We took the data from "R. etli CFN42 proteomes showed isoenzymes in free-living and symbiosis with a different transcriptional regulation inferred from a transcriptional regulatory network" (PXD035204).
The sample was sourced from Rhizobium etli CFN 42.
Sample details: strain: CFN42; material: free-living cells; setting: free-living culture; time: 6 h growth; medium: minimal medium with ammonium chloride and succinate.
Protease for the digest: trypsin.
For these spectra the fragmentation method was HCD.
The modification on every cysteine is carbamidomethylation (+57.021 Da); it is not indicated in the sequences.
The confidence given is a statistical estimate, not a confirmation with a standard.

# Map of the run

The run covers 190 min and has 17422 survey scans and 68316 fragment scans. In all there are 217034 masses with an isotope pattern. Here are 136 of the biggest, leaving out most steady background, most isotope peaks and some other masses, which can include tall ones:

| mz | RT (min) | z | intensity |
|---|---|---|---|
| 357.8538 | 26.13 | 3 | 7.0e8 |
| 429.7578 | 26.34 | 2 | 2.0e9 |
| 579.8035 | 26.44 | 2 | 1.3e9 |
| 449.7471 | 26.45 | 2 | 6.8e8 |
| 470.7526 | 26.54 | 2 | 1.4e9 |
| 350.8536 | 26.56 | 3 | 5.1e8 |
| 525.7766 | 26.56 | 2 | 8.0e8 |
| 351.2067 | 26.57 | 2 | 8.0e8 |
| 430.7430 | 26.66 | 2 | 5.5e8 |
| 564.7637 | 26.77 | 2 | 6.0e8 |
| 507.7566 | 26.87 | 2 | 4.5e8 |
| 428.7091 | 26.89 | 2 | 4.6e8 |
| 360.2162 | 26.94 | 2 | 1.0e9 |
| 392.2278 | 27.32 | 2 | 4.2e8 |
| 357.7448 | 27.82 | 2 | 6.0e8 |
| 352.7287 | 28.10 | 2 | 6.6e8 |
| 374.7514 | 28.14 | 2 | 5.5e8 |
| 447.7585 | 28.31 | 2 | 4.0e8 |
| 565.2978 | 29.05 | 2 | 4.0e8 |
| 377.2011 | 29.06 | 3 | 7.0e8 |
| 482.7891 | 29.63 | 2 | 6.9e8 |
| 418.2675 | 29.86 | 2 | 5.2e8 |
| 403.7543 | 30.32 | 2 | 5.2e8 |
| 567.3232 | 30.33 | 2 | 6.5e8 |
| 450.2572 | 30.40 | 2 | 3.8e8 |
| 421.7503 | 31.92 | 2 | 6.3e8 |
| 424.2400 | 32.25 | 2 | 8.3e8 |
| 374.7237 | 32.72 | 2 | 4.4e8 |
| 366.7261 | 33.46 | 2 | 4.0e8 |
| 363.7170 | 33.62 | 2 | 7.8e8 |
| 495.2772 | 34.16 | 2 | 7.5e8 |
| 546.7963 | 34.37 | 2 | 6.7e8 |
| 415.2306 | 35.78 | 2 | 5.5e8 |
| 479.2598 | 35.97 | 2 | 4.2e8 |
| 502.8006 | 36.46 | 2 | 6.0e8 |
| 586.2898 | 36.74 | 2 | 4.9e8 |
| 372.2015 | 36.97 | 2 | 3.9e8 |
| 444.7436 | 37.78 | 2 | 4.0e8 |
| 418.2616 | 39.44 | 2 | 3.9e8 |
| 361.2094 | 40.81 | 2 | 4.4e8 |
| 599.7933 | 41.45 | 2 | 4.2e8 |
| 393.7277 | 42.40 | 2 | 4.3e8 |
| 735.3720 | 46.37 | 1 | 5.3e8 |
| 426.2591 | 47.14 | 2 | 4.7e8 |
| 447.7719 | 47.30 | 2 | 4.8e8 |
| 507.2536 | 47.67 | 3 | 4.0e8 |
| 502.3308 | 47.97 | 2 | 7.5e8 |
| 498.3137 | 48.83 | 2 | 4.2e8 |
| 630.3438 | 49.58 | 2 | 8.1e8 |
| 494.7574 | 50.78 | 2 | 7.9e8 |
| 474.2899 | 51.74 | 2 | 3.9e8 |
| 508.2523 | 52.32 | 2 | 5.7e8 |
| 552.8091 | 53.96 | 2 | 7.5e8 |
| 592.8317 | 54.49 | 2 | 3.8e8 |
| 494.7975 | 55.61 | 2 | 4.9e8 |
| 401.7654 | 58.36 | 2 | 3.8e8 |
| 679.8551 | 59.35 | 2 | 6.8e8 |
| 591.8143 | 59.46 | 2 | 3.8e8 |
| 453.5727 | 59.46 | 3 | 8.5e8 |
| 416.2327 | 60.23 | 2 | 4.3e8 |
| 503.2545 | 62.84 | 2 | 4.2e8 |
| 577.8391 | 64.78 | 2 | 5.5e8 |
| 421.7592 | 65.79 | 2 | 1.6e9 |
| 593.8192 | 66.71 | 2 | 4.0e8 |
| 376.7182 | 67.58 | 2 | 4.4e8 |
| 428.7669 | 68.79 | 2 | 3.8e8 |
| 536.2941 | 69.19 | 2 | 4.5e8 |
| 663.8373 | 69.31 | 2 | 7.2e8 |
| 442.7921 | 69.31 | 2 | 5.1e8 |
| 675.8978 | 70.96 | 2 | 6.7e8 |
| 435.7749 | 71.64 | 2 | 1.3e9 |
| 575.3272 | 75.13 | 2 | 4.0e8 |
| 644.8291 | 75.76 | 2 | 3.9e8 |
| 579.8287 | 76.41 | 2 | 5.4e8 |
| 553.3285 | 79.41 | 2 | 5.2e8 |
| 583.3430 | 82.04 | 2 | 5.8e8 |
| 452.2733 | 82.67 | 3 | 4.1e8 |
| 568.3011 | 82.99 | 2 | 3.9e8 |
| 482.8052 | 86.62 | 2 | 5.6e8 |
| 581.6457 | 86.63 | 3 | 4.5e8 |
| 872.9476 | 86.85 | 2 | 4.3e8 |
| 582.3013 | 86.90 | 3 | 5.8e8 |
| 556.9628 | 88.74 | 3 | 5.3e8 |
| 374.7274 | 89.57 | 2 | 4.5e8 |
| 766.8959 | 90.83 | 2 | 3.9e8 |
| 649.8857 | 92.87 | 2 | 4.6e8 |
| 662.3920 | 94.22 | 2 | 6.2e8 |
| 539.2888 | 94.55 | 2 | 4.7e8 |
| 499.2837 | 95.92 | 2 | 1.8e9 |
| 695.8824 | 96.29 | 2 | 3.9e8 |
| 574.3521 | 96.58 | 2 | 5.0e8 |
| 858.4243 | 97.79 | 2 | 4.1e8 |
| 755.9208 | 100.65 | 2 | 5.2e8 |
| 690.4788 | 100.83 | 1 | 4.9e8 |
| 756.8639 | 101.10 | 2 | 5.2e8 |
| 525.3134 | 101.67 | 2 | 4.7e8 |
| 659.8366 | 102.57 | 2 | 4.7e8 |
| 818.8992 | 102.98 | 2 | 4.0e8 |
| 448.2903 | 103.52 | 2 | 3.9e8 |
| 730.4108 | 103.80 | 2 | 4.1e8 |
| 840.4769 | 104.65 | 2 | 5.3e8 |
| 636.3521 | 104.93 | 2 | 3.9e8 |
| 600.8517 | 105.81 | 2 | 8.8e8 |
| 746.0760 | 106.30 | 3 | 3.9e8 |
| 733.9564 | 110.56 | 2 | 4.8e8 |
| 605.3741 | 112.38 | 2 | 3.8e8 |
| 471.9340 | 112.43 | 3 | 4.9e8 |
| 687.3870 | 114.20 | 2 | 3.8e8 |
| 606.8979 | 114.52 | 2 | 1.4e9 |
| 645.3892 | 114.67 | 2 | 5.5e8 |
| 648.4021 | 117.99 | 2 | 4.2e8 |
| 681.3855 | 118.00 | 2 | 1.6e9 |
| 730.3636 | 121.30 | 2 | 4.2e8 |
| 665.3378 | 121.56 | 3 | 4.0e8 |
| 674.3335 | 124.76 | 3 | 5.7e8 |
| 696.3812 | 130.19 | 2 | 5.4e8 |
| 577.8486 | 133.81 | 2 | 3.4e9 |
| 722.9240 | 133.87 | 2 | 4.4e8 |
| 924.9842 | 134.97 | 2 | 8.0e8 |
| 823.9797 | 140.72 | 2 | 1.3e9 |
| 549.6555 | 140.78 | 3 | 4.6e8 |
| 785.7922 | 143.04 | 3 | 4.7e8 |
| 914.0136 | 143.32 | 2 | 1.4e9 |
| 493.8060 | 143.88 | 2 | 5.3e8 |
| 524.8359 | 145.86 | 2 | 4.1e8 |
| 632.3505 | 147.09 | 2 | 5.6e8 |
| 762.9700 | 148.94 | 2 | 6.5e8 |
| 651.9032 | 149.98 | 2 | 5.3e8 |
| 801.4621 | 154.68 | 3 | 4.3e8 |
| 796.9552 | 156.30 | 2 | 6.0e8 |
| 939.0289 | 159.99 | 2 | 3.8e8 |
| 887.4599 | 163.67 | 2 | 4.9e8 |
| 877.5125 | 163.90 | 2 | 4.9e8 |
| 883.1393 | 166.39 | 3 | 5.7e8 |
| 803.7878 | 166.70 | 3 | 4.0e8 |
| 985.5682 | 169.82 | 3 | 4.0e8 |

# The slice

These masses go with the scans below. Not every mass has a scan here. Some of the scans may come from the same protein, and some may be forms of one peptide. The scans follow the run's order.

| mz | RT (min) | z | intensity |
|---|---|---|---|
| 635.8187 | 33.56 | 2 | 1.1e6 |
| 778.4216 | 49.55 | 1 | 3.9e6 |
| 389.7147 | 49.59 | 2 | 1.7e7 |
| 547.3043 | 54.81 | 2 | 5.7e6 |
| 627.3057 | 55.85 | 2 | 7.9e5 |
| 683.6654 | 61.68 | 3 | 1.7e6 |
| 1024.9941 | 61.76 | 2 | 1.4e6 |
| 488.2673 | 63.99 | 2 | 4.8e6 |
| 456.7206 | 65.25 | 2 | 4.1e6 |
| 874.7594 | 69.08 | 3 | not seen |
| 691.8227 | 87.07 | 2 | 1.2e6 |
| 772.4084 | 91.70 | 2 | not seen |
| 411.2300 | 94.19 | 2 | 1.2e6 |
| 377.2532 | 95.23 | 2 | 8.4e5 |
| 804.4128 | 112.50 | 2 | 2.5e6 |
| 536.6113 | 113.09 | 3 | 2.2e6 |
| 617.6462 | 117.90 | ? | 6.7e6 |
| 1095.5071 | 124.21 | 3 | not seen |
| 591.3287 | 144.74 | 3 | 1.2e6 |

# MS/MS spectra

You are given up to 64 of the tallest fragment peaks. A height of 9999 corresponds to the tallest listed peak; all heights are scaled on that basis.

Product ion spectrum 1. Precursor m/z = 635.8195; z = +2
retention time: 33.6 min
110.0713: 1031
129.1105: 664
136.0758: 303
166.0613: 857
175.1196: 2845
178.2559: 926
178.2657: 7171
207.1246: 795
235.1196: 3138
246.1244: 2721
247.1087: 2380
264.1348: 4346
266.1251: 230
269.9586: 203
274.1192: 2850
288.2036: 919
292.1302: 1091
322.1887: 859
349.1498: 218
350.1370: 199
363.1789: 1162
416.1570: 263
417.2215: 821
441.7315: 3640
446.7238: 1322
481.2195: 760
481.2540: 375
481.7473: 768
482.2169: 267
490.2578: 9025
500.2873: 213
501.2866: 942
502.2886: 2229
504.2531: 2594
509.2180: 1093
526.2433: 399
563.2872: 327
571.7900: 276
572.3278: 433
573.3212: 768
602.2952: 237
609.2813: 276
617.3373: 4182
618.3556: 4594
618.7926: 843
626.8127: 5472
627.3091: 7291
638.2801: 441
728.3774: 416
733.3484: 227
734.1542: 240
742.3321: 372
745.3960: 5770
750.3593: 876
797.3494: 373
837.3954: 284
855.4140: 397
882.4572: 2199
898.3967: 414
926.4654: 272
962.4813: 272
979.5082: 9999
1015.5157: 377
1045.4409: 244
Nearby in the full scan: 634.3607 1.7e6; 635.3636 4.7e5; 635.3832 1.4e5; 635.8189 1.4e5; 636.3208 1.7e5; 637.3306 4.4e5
Peak labels:
110.0713 imm(H)
136.0758 imm(Y)
175.1196 y(1)
207.1246 PH-28 internal
235.1196 PH internal
264.1348 a(2)
266.1251 HQ internal
274.1192 b(2)-18
292.1302 b(2)
363.1789 PHQ internal
417.2215 y(4)
441.7315 y(8)^2
481.2540 y(9)-18^2
481.7473 y(9)-17^2
490.2578 y(9)^2
504.2531 y(5)
509.2180 b(4)-17
526.2433 b(4)
571.7900 y(10)^2
617.3373 y(6)
626.8127 prec-18^2
627.3091 prec-17^2
728.3774 y(7)-17
745.3960 y(7)
750.3593 b(6)-17
837.3954 b(7)-17
882.4572 y(8)
962.4813 y(9)-17
979.5082 y(9)
Peptide: QYPHQLSGGQR
Certainty: 99%
Could also be: nothing close
Protein: Probable peptide ABC transporter, ATP-binding protein (RHE_PE00093, Q2K087)

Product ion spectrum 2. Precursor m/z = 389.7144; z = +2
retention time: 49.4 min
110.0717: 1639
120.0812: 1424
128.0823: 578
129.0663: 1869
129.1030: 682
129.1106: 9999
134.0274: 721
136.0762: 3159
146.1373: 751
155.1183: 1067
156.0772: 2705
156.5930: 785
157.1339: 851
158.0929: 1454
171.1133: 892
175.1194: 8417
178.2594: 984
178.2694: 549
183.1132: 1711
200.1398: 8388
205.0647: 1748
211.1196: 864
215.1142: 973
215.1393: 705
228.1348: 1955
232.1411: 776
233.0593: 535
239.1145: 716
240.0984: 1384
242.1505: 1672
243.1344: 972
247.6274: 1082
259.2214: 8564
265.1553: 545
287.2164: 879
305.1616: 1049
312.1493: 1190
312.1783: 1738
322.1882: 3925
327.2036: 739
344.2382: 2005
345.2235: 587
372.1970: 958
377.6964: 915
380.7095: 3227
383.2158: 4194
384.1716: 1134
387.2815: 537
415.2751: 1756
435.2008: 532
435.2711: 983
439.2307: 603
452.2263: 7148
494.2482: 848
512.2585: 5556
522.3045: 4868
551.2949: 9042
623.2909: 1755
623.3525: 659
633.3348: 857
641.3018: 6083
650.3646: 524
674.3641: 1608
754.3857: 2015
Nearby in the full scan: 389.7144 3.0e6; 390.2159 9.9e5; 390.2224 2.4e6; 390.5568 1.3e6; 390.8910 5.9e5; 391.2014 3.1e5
Peak labels:
136.0762 imm(Y)
158.0929 y(1)-17
175.1194 y(1)
200.1398 a(2)
215.1142 y(2)-17
228.1348 b(2)
232.1411 y(2)
327.2036 b(3)
380.7095 prec-18^2
435.2008 y(4)-17
452.2263 y(4)
551.2949 y(5)
Peptide: NLVGYGR
Certainty: 85%
Could also be: nothing close
Protein: Chitooligosaccharide deacetylase (RHE_CH03142, Q2K5H8)

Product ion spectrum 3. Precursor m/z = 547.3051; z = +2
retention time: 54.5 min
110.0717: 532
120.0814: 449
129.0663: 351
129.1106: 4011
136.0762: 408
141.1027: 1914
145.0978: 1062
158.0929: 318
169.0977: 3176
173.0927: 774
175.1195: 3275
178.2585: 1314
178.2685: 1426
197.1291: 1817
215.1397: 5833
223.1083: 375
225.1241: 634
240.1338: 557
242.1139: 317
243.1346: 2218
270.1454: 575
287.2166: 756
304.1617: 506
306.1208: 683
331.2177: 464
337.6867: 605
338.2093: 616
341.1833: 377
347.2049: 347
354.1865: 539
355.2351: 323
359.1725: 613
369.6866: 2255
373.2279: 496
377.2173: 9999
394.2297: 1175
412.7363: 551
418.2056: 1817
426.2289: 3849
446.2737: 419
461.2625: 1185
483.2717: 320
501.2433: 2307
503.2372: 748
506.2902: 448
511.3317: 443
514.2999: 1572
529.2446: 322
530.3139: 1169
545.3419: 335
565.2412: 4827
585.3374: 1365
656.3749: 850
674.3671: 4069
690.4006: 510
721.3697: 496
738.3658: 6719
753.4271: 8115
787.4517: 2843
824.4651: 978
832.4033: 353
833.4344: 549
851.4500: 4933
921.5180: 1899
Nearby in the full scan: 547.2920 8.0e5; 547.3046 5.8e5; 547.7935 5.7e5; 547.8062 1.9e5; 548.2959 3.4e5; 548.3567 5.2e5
Peak labels:
145.0978 a(2)
158.0929 y(1)-17
173.0927 b(2)
175.1195 y(1)
240.1338 APA internal
270.1454 b(3)
304.1617 y(2)
341.1833 b(4)
377.2173 y(7)^2
412.7363 y(8)^2
461.2625 y(9)^2
514.2999 y(4)
585.3374 y(5)
656.3749 y(6)
753.4271 y(7)
824.4651 y(8)
921.5180 y(9)
Peptide: TAPAPAAPIER
Certainty: 99%
Could also be: nothing close
Protein: Hypothetical conserved protein (RHE_PB00141, Q2K269)

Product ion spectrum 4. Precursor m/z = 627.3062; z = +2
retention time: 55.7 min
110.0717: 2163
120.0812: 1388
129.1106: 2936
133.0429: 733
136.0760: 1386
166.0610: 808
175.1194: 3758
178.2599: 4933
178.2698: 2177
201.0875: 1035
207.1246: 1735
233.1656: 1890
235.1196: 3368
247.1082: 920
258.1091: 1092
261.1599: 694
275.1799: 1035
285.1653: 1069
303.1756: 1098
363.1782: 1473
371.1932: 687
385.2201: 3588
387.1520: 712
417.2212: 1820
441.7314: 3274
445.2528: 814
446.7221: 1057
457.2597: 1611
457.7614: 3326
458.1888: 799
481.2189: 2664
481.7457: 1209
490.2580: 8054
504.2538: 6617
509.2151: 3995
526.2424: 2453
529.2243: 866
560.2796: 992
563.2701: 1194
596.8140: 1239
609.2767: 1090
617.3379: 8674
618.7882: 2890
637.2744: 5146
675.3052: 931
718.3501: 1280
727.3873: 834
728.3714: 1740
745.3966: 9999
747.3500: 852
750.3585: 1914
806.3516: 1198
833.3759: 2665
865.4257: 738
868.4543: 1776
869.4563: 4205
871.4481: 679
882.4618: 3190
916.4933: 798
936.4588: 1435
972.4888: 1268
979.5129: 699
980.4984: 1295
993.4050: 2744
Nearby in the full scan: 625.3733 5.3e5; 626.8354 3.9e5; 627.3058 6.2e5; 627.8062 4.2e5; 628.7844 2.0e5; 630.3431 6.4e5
Compared with scan 1, the neutral mass is about 17.03 Da lighter. Shared peaks include scan 1's y(4), y(5), y(6), y(7), y(8), y(8)^2, y(9) and y(9)^2. Moved by the same mass: scan 1's b(4) to 509.2151.
Peak labels:
110.0717 imm(H)
136.0760 imm(Y)
175.1194 y(1)
207.1246 PH-28 internal
235.1196 PH internal
247.1082 a(2)
285.1653 y(2)-18
303.1756 y(2)
363.1782 PHQ internal
417.2212 y(4)
441.7314 y(8)^2
481.2189 a(4)
481.7457 y(9)-17^2
490.2580 y(9)^2
504.2538 y(5)
509.2151 b(4)
526.2424 YPHQ internal
609.2767 a(5)
617.3379 y(6)
618.7882 prec-17^2
637.2744 b(5)
727.3873 y(7)-18
728.3714 y(7)-17
745.3966 y(7)
750.3585 b(6)
865.4257 y(8)-17
882.4618 y(8)
979.5129 y(9)
Peptide: (pyro)-QYPHQLSGGQR
Certainty: 99%
Could also be: nothing close
Protein: Probable peptide ABC transporter, ATP-binding protein (RHE_PE00093, Q2K087)

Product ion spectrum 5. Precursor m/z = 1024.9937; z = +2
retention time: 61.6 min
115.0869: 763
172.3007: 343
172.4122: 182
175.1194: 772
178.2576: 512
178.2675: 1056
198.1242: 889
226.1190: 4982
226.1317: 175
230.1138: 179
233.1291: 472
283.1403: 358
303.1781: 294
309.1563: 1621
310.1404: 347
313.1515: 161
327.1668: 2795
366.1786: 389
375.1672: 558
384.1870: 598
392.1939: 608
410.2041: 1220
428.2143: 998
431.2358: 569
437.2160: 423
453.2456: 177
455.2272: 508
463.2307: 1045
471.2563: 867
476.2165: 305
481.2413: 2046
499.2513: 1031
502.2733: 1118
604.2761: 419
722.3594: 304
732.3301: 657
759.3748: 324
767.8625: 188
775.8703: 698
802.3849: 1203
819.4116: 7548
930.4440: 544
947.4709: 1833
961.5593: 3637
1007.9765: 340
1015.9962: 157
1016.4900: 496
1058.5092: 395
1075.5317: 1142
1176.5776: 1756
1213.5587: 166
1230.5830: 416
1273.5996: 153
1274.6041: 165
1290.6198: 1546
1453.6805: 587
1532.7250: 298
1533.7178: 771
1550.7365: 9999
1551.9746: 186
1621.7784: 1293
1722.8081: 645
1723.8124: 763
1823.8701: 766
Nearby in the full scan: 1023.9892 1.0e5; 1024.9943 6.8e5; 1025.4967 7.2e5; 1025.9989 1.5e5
Peak labels:
175.1194 y(1)
198.1242 a(2)
226.1190 b(2)
230.1138 QT internal
283.1403 QPG internal
303.1781 y(2)
309.1563 b(3)-18
310.1404 b(3)-17
327.1668 b(3)
375.1672 PYN internal
410.2041 b(4)-18
428.2143 b(4)
431.2358 y(3)
455.2272 TQQP internal
471.2563 a(5)
476.2165 PYNT internal
481.2413 b(5)-18
499.2513 b(5)
502.2733 y(4)
604.2761 PYNTQ internal
722.3594 y(6)
732.3301 PYNTQQ internal
759.3748 b(7)
775.8703 y(13)^2
802.3849 y(7)-17
819.4116 y(7)
930.4440 y(8)-17
947.4709 y(8)
1015.9962 prec-18^2
1016.4900 prec-17^2
1058.5092 y(9)-17
1075.5317 y(9)
1176.5776 y(10)
1213.5587 b(11)-17
1230.5830 b(11)
1273.5996 y(11)-17
1274.6041 y(11)-17 M+1
1290.6198 y(11)
1453.6805 y(12)
1532.7250 y(13)-18
1533.7178 y(13)-17
1550.7365 y(13)
1621.7784 y(14)
1722.8081 y(15)
1723.8124 y(15) M+1
1823.8701 y(16)
Peptide: PQTTAPYNTQQPGYAQQR
Certainty: 99%
Could also be: nothing close
Protein: Hypothetical conserved protein (RHE_PB00141, Q2K269)

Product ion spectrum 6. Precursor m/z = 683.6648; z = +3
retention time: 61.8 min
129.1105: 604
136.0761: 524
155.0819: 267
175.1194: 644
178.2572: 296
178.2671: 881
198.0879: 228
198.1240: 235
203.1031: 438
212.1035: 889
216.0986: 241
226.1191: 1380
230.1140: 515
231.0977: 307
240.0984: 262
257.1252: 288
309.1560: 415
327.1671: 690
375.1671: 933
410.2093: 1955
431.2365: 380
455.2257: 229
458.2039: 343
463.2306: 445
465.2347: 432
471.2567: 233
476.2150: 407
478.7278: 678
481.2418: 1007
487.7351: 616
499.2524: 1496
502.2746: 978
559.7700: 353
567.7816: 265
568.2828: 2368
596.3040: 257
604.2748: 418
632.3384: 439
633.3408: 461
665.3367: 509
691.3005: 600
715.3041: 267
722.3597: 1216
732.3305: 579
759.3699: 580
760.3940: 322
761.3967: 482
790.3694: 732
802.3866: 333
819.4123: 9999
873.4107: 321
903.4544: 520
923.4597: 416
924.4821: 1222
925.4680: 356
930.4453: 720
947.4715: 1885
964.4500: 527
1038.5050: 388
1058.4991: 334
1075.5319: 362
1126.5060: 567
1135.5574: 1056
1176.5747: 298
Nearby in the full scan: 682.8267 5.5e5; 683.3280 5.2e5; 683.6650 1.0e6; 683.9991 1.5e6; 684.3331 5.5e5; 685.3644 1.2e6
Same neutral mass as scan 5, at another charge and at about the same time. The peaks in common include that scan's y(1), y(3), y(4), y(6), y(7), y(8), y(9) and y(10).
Peak labels:
136.0761 imm(Y)
155.0819 PG internal
175.1194 y(1)
198.0879 NT-18 internal
198.1240 a(2)
203.1031 TT internal
212.1035 QT-18 internal
216.0986 NT internal
226.1191 b(2)
230.1140 QT internal
257.1252 QQ internal
309.1560 b(3)-18
327.1671 b(3)
375.1671 PYN internal
410.2093 y(7)^2
431.2365 y(3)
455.2257 TQQP internal
471.2567 a(5)
476.2150 PYNT internal
481.2418 b(5)-18
499.2524 b(5)
502.2746 y(4)
596.3040 b(6)
604.2748 PYNTQ internal
665.3367 y(5)
722.3597 y(6)
732.3305 PYNTQQ internal
759.3699 b(7)
802.3866 y(7)-17
819.4123 y(7)
873.4107 b(8)
930.4453 y(8)-17
947.4715 y(8)
1058.4991 y(9)-17
1075.5319 y(9)
1176.5747 y(10)
Peptide: PQTTAPYNTQQPGYAQQR
Certainty: 99%
Could also be: nothing close
Protein: Hypothetical conserved protein (RHE_PB00141, Q2K269)

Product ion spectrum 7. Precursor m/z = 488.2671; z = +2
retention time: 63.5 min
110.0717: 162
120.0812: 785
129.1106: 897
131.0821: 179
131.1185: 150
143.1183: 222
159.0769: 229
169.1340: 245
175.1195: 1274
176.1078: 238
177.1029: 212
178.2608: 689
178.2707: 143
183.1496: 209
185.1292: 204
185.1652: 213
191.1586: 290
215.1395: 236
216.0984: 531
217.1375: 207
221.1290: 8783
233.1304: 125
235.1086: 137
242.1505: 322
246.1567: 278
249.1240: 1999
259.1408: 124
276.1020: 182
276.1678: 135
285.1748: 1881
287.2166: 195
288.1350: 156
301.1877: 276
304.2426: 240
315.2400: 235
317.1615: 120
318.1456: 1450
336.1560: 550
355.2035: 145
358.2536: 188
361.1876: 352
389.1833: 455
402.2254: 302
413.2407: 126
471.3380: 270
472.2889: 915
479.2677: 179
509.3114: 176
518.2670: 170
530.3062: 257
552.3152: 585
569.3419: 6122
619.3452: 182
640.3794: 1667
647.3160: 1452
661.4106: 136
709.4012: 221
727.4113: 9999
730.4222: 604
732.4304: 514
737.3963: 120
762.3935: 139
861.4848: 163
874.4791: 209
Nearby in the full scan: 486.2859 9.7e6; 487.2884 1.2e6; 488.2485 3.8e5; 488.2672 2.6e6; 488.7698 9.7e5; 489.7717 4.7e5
Peak labels:
120.0812 imm(F)
131.0821 SA-28 internal
159.0769 SA internal
175.1195 y(1)
221.1290 a(2)
235.1086 FS internal
249.1240 b(2)
259.1408 y(2)-17
276.1678 y(2)
285.1748 y(5)^2
318.1456 b(3)-18
336.1560 b(3)
355.2035 y(7)-18^2
389.1833 b(4)-18
472.2889 y(4)
479.2677 prec-18^2
552.3152 y(5)-17
569.3419 y(5)
640.3794 y(6)
709.4012 y(7)-18
727.4113 y(7)
874.4791 y(8)
Peptide: TFSAPPVTR
Certainty: 99%
Could also be: nothing close
Protein: Hypothetical conserved protein (RHE_PB00141, Q2K269)

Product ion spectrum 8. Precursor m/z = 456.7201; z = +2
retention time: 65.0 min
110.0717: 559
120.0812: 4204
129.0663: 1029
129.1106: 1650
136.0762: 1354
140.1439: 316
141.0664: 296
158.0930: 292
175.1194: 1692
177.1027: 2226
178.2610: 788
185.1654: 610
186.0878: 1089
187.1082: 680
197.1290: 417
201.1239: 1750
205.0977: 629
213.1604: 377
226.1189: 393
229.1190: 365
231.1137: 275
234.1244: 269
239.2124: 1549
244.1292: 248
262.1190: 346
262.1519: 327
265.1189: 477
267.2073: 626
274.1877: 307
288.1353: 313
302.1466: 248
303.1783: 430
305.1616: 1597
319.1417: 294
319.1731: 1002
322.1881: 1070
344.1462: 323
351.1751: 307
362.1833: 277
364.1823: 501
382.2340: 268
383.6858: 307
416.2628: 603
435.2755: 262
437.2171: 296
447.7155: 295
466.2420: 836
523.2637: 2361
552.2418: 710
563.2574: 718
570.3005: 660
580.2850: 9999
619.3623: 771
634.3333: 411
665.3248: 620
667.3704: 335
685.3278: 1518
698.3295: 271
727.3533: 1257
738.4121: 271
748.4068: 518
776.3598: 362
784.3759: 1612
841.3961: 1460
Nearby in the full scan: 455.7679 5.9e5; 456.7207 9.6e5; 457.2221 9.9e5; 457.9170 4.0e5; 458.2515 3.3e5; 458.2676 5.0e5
Peak labels:
120.0812 imm(F)
129.0663 b(2)
158.0930 a(3)
175.1194 y(1)
177.1027 GF-28 internal
186.0878 b(3)
205.0977 GF internal
262.1190 GGF internal
262.1519 y(2)
302.1466 y(3)-17
319.1417 GGFG internal
319.1731 y(3)
364.1823 y(7)^2
383.6858 y(8)-18^2
447.7155 prec-18^2
466.2420 y(4)
523.2637 y(5)
563.2574 y(6)-17
580.2850 y(6)
727.3533 y(7)
784.3759 y(8)
841.3961 y(9)
Peptide: AGGFGGFGSR
Certainty: 99%
Could also be: nothing close
Protein: Hypothetical conserved protein (RHE_PB00141, Q2K269)

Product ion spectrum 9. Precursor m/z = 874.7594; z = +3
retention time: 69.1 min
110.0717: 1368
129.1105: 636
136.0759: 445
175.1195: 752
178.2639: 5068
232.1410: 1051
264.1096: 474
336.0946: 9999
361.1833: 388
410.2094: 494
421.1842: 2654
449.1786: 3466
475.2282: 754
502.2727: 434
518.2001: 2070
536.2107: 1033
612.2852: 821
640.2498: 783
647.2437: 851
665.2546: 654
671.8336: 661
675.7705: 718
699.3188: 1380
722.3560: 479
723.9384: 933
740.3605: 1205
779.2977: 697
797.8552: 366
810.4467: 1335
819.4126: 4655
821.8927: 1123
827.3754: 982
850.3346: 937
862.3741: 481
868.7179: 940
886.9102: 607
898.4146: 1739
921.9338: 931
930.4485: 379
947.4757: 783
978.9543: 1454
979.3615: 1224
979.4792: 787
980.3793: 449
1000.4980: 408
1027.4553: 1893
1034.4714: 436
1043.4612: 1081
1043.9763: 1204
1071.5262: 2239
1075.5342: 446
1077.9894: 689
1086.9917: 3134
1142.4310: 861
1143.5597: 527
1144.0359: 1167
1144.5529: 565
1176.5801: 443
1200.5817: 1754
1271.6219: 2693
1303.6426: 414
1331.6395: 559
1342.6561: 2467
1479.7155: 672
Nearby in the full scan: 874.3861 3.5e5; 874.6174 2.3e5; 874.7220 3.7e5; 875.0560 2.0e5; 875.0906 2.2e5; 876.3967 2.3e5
Peak labels:
136.0759 imm(Y)
175.1195 y(1)
410.2094 y(7)^2
502.2727 y(4)
722.3560 y(6)
819.4126 y(7)
930.4485 y(8)-17
947.4757 y(8)
978.9543 b(18)^2
1000.4980 b(9)
1071.5262 b(10)
1075.5342 y(9)
1176.5801 y(10)
1303.6426 a(12)
1331.6395 b(12)
Peptide: SMTPRPQTTAPYNTQQPGYAQQR with an M+1 precursor
Certainty: 99%
Could also be: nothing close
Protein: Hypothetical conserved protein (RHE_PB00141, Q2K269)

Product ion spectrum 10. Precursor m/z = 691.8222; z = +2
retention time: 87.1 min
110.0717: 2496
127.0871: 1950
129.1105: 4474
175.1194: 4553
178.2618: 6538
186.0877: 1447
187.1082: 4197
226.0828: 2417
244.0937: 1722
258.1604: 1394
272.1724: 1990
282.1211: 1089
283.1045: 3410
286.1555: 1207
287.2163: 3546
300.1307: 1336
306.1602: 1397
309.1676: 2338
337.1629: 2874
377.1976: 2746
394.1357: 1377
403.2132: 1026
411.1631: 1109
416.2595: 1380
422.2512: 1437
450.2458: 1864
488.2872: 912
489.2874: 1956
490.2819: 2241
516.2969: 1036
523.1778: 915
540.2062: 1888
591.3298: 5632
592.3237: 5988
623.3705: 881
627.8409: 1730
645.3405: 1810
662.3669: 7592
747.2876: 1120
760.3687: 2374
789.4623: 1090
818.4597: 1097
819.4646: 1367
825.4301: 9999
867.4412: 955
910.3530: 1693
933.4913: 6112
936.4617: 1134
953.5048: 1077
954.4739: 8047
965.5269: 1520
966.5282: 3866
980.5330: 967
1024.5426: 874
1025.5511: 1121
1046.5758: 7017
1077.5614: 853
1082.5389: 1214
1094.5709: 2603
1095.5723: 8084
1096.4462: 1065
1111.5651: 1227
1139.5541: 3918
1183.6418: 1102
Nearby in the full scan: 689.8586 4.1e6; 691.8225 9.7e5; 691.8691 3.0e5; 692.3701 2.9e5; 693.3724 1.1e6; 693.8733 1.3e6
Peak labels:
175.1194 y(1)
226.0828 b(2)-18
244.0937 b(2)
283.1045 b(3)-18
300.1307 NGQ internal
306.1602 y(2)
377.1976 y(3)
411.1631 b(4)-18
490.2819 y(4)
540.2062 b(5)-18
591.3298 y(5)
645.3405 y(6)-17
662.3669 y(6)
825.4301 y(7)
936.4617 y(8)-18
954.4739 y(8)
1082.5389 y(9)
1139.5541 y(10)
Peptide: ENGQEYATLAMR
Certainty: 99%
Could also be: nothing close
Protein: Hypothetical conserved protein (RHE_PB00141, Q2K269)

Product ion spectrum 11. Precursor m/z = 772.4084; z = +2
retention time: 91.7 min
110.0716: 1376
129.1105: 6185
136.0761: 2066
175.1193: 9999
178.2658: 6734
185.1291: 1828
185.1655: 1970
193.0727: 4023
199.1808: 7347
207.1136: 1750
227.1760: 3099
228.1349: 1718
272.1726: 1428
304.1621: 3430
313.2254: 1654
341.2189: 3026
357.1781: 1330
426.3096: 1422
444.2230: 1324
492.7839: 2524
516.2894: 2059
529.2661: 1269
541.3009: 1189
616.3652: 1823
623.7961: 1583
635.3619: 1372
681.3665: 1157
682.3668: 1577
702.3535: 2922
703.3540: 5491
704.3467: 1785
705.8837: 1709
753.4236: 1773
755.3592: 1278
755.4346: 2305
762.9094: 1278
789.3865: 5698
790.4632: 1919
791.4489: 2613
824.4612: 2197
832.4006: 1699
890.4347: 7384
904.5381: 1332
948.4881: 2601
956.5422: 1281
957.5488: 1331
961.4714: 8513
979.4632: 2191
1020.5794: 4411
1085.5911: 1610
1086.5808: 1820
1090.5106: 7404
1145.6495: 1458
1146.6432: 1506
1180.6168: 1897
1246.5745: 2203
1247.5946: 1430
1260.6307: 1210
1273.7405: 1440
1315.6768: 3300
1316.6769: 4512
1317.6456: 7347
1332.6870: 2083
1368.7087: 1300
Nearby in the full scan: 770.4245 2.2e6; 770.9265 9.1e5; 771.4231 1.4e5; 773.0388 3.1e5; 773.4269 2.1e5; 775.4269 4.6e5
Peak labels:
175.1193 y(1)
199.1808 a(2)
227.1760 b(2)
228.1349 LGG internal
313.2254 a(4)
341.2189 b(4)
357.1781 GGLE internal
516.2894 y(5)
702.3535 y(7)
755.4346 b(8)
789.3865 y(8)
890.4347 y(9)
961.4714 y(10)
1090.5106 y(11)
1260.6307 y(13)
1317.6456 y(14)
Peptide: LLGGLEATSGEGGQVR
Certainty: 99%
Could also be: nothing close
Protein: Regulator protein (RHE_CH01221, Q2KAW0)

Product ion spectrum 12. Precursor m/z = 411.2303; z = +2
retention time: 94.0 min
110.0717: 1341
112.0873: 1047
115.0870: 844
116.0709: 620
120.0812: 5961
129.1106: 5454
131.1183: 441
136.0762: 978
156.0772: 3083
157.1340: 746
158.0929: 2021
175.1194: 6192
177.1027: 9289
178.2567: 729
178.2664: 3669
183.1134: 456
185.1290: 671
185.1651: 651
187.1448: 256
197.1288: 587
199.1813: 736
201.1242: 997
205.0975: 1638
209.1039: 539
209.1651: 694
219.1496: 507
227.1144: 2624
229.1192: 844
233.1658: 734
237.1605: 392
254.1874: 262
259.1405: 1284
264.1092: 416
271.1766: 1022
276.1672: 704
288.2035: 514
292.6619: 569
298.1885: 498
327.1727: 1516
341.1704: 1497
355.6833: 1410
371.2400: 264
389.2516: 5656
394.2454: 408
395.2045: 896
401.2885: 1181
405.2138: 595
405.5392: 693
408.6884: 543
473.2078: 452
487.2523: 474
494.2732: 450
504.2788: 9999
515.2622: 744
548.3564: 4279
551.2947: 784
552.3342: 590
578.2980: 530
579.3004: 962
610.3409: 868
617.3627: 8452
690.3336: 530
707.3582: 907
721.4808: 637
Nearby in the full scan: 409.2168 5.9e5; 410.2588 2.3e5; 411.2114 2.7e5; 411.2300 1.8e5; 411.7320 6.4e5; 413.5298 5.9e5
Peak labels:
112.0873 imm(R-17)
120.0812 imm(F)
158.0929 y(1)-17
175.1194 y(1)
177.1027 a(2)
201.1242 ID-28 internal
205.0975 b(2)
229.1192 ID internal
259.1405 y(2)-17
276.1672 y(2)
371.2400 y(3)-18
389.2516 y(3)
487.2523 y(4)-17
504.2788 y(4)
617.3627 y(5)
Peptide: GFIDITR
Certainty: 85%
Could also be: nothing close
Protein: Uncharacterized protein (RHE_PD00326, Q8KKQ7)

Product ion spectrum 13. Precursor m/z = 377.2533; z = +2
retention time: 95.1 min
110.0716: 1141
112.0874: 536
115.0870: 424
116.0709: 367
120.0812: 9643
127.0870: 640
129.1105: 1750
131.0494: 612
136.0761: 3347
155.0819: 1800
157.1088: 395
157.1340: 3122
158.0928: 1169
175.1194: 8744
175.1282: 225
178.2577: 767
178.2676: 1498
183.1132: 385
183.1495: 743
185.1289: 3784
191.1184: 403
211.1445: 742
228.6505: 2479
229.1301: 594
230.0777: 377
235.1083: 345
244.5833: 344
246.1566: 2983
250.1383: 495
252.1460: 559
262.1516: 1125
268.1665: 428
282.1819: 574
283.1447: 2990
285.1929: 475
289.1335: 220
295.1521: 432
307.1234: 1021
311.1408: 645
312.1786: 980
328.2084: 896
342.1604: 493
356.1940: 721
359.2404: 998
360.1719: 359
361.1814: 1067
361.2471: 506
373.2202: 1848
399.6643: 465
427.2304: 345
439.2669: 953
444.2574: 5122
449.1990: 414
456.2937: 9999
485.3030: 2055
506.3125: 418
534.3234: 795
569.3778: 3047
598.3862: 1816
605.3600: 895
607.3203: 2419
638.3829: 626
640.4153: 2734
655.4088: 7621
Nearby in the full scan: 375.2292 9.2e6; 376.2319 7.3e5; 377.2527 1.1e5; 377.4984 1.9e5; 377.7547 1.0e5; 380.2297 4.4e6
Peak labels:
112.0874 imm(R-17)
157.1088 y(1)-18
157.1340 a(2)
158.0928 y(1)-17
175.1194 y(1)
185.1289 b(2)
228.6505 y(4)^2
229.1301 y(2)-17
246.1566 y(2)
282.1819 ALP internal
285.1929 y(5)^2
359.2404 y(3)
439.2669 y(4)-17
456.2937 y(4)
569.3778 y(5)
640.4153 y(6)
Peptide: LALPLAR
Certainty: 50%
Could also be: IALPLAR [50%]
Protein: Probable sugar ABC transporter, permease protein (RHE_PB00148, Q2K276)

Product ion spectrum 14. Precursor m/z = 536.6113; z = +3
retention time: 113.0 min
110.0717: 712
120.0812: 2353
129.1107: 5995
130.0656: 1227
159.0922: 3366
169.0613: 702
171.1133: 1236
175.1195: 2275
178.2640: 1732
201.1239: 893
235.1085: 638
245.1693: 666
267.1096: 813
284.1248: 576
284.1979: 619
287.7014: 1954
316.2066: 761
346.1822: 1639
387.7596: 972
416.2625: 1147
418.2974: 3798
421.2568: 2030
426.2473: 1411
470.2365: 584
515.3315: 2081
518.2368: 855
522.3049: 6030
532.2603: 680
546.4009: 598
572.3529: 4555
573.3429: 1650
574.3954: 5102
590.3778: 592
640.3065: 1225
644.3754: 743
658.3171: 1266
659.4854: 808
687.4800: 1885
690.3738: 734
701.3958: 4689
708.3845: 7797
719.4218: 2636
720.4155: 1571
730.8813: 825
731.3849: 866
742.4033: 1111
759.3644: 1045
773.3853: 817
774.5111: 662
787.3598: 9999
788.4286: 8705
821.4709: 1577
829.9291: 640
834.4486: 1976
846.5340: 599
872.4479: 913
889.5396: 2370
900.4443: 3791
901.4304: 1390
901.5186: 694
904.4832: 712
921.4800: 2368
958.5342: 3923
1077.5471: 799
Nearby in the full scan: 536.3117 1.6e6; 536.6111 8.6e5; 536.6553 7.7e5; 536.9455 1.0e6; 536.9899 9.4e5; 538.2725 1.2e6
Peak labels:
120.0812 imm(F)
159.0922 imm(W)
175.1195 y(1)
346.1822 y(5)-17^2
421.2568 y(3)
470.2365 b(4)
522.3049 y(4)
640.3065 b(6)-18
658.3171 b(6)
690.3738 y(5)-18
708.3845 y(5)
759.3644 a(7)
787.3598 b(7)
821.4709 y(6)
872.4479 a(8)
900.4443 b(8)
Peptide: RPSESTEIWTFVR
Certainty: 99%
Could also be: nothing close
Protein: Hypothetical conserved protein (RHE_PB00141, Q2K269)

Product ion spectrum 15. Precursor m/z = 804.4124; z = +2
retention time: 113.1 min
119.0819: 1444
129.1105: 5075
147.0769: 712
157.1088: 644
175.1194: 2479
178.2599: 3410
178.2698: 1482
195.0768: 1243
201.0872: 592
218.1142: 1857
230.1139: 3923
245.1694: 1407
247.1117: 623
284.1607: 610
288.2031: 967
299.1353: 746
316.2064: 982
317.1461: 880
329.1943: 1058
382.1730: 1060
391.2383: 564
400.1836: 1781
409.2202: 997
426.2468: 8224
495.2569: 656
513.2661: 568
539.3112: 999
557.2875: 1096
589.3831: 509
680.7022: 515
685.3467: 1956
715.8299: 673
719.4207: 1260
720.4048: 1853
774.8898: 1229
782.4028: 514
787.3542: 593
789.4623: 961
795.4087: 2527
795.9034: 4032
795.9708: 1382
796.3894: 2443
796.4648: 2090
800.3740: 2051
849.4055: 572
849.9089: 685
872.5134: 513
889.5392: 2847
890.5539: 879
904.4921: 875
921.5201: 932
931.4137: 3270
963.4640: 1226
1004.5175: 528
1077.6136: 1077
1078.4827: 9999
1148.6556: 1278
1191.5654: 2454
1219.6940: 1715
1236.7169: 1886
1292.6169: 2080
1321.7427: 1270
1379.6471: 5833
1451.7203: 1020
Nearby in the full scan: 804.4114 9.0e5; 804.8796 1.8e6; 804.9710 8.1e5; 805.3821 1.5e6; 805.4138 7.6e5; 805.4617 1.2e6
Peak labels:
157.1088 y(1)-18
175.1194 y(1)
787.3542 b(7)
795.4087 prec-18^2
795.9034 prec-17^2
1451.7203 y(12)
Peptide: RPSESTEIWTFVR
Certainty: 90%
Could also be: nothing close
Protein: Hypothetical conserved protein (RHE_PB00141, Q2K269)
Further peaks fit a co-eluting peptide: TQSTIFMDQMPPGR (2+), giving b(2) 230.1139, b(3) 317.1461, y(3) 329.1943, y(4) 426.2468, y(5) 557.2875, y(6) 685.3467, y(7) 800.3740, y(8) 931.4137, y(9) 1078.4827, y(10) 1191.5654, y(11) 1292.6169, y(12) 1379.6471

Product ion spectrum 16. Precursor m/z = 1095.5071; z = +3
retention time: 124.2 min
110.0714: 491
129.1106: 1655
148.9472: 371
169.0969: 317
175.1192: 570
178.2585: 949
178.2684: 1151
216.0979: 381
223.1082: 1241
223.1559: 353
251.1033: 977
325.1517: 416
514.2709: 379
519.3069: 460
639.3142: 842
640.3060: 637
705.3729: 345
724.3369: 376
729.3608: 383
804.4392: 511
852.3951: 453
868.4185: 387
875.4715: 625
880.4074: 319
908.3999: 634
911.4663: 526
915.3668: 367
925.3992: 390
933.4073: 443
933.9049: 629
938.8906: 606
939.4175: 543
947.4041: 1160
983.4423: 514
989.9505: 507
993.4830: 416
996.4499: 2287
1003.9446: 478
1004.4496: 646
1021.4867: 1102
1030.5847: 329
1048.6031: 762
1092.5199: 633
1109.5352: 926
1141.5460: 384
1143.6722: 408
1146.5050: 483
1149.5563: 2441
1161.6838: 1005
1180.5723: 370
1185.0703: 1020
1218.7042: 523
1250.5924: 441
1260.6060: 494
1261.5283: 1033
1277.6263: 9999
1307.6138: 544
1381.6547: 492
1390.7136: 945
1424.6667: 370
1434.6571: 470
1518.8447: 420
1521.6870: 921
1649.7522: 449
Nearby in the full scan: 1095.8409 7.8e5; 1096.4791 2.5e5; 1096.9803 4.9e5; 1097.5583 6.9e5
Peak labels:
110.0714 imm(H)
169.0969 AP internal
175.1192 y(1)
216.0979 QS internal
223.1082 a(2)
251.1033 b(2)
639.3142 y(14)^2
724.3369 y(7)
852.3951 y(9)
915.3668 b(8)
938.8906 b(17)-17^2
947.4041 b(17)^2
993.4830 y(20)^2
996.4499 y(11)
1003.9446 b(18)^2
1004.4496 b(18)^2 M+1
1109.5352 y(12)
1149.5563 y(23)^2
1180.5723 y(13)
1185.0703 y(24)^2
1250.5924 y(25)^2
1260.6060 y(14)-17
1277.6263 y(14)
1307.6138 y(26)^2
1390.7136 y(15)
1424.6667 y(28)^2
Peptide: SYGQSFNMAPTNHSSFHIPAIGSGAGYGGQSR with an M+1 precursor
Certainty: 99%
Could also be: nothing close
Protein: Hypothetical conserved protein (RHE_PB00141, Q2K269)

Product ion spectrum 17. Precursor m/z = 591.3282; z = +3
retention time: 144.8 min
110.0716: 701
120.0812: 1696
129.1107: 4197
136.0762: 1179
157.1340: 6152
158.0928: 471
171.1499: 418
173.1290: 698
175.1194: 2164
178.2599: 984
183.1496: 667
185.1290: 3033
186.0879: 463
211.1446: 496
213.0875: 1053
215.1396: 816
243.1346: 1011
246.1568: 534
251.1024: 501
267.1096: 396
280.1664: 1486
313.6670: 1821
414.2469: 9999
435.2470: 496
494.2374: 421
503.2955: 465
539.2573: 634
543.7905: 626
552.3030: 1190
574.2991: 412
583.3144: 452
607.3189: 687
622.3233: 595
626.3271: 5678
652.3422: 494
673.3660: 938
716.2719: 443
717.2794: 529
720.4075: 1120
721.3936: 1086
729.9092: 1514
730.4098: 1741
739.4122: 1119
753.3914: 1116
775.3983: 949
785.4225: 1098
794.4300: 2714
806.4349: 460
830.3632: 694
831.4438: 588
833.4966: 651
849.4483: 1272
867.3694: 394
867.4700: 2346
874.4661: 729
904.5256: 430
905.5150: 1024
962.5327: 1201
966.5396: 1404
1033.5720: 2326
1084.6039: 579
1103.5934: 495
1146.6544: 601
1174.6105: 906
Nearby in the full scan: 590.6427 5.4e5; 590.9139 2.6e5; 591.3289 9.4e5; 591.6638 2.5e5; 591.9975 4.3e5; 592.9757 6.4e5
Peak labels:
110.0716 imm(H)
157.1340 a(2)
158.0928 y(1)-17
175.1194 y(1)
183.1496 IP-28 internal
185.1290 b(2)
211.1446 IP internal
213.0875 PD internal
215.1396 LE-28 internal
243.1346 LE internal
246.1568 y(2)
267.1096 EH internal
313.6670 y(6)^2
414.2469 y(4)
494.2374 EHVQ internal
543.7905 y(10)-17^2
552.3030 y(10)^2
626.3271 y(6)
673.3660 y(12)^2
729.9092 y(13)^2
730.4098 y(13)^2 M+1
739.4122 y(7)
785.4225 y(14)-18^2
794.4300 y(14)^2
806.4349 b(7)
867.4700 y(8)
905.5150 b(8)
966.5396 y(9)
1033.5720 b(9)
1103.5934 y(10)
1146.6544 b(10)
Peptide: ALELLEHVQIPDPAAR
Certainty: 99%
Could also be: nothing close
Protein: Probable peptide ABC transporter, ATP-binding protein (RHE_PE00093, Q2K087)

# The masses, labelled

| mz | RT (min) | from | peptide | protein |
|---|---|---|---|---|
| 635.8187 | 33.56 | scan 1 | QYPHQLSGGQR | Probable peptide ABC transporter, ATP-binding protein (Q2K087) |
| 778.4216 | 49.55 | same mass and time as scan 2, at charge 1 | NLVGYGR | Chitooligosaccharide deacetylase (Q2K5H8) |
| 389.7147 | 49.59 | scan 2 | NLVGYGR | Chitooligosaccharide deacetylase (Q2K5H8) |
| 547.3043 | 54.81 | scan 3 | TAPAPAAPIER | Hypothetical conserved protein (Q2K269) |
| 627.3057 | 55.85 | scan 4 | (pyro)-QYPHQLSGGQR | Probable peptide ABC transporter, ATP-binding protein (Q2K087) |
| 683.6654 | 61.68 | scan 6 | PQTTAPYNTQQPGYAQQR | Hypothetical conserved protein (Q2K269) |
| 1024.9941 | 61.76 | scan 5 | PQTTAPYNTQQPGYAQQR | Hypothetical conserved protein (Q2K269) |
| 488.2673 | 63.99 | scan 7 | TFSAPPVTR | Hypothetical conserved protein (Q2K269) |
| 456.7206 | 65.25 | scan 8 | AGGFGGFGSR | Hypothetical conserved protein (Q2K269) |
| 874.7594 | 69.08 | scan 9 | SMTPRPQTTAPYNTQQPGYAQQR with an M+1 precursor | Hypothetical conserved protein (Q2K269) |
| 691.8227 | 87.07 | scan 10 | ENGQEYATLAMR | Hypothetical conserved protein (Q2K269) |
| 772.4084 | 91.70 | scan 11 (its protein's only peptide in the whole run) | LLGGLEATSGEGGQVR | Regulator protein (Q2KAW0) (rests on one peptide) |
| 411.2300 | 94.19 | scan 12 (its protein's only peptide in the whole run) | GFIDITR | Uncharacterized protein (Q8KKQ7) (rests on one peptide) |
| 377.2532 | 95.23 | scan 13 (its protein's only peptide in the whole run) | LALPLAR (I or L uncertain) | Probable sugar ABC transporter, permease protein (Q2K276) (rests on one peptide) |
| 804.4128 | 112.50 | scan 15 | RPSESTEIWTFVR | Hypothetical conserved protein (Q2K269) |
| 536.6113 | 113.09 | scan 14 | RPSESTEIWTFVR | Hypothetical conserved protein (Q2K269) |
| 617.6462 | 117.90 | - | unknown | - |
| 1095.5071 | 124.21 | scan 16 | SYGQSFNMAPTNHSSFHIPAIGSGAGYGGQSR with an M+1 precursor | Hypothetical conserved protein (Q2K269) |
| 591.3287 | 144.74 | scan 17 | ALELLEHVQIPDPAAR | Probable peptide ABC transporter, ATP-binding protein (Q2K087) |

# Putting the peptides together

- Scans 1, 4 and 17: 2 peptides of Probable peptide ABC transporter, ATP-binding protein (RHE_PE00093, Q2K087). These scans cover residues 154-169 and 172-182 of its 555 residues.
- Scans 3, 5, 6, 7, 8, 9, 10, 14, 15 and 16: 8 peptides of Hypothetical conserved protein (RHE_PB00141, Q2K269). These scans cover residues 34-43, 47-89, 161-192, 273-284 and 306-318 of its 337 residues.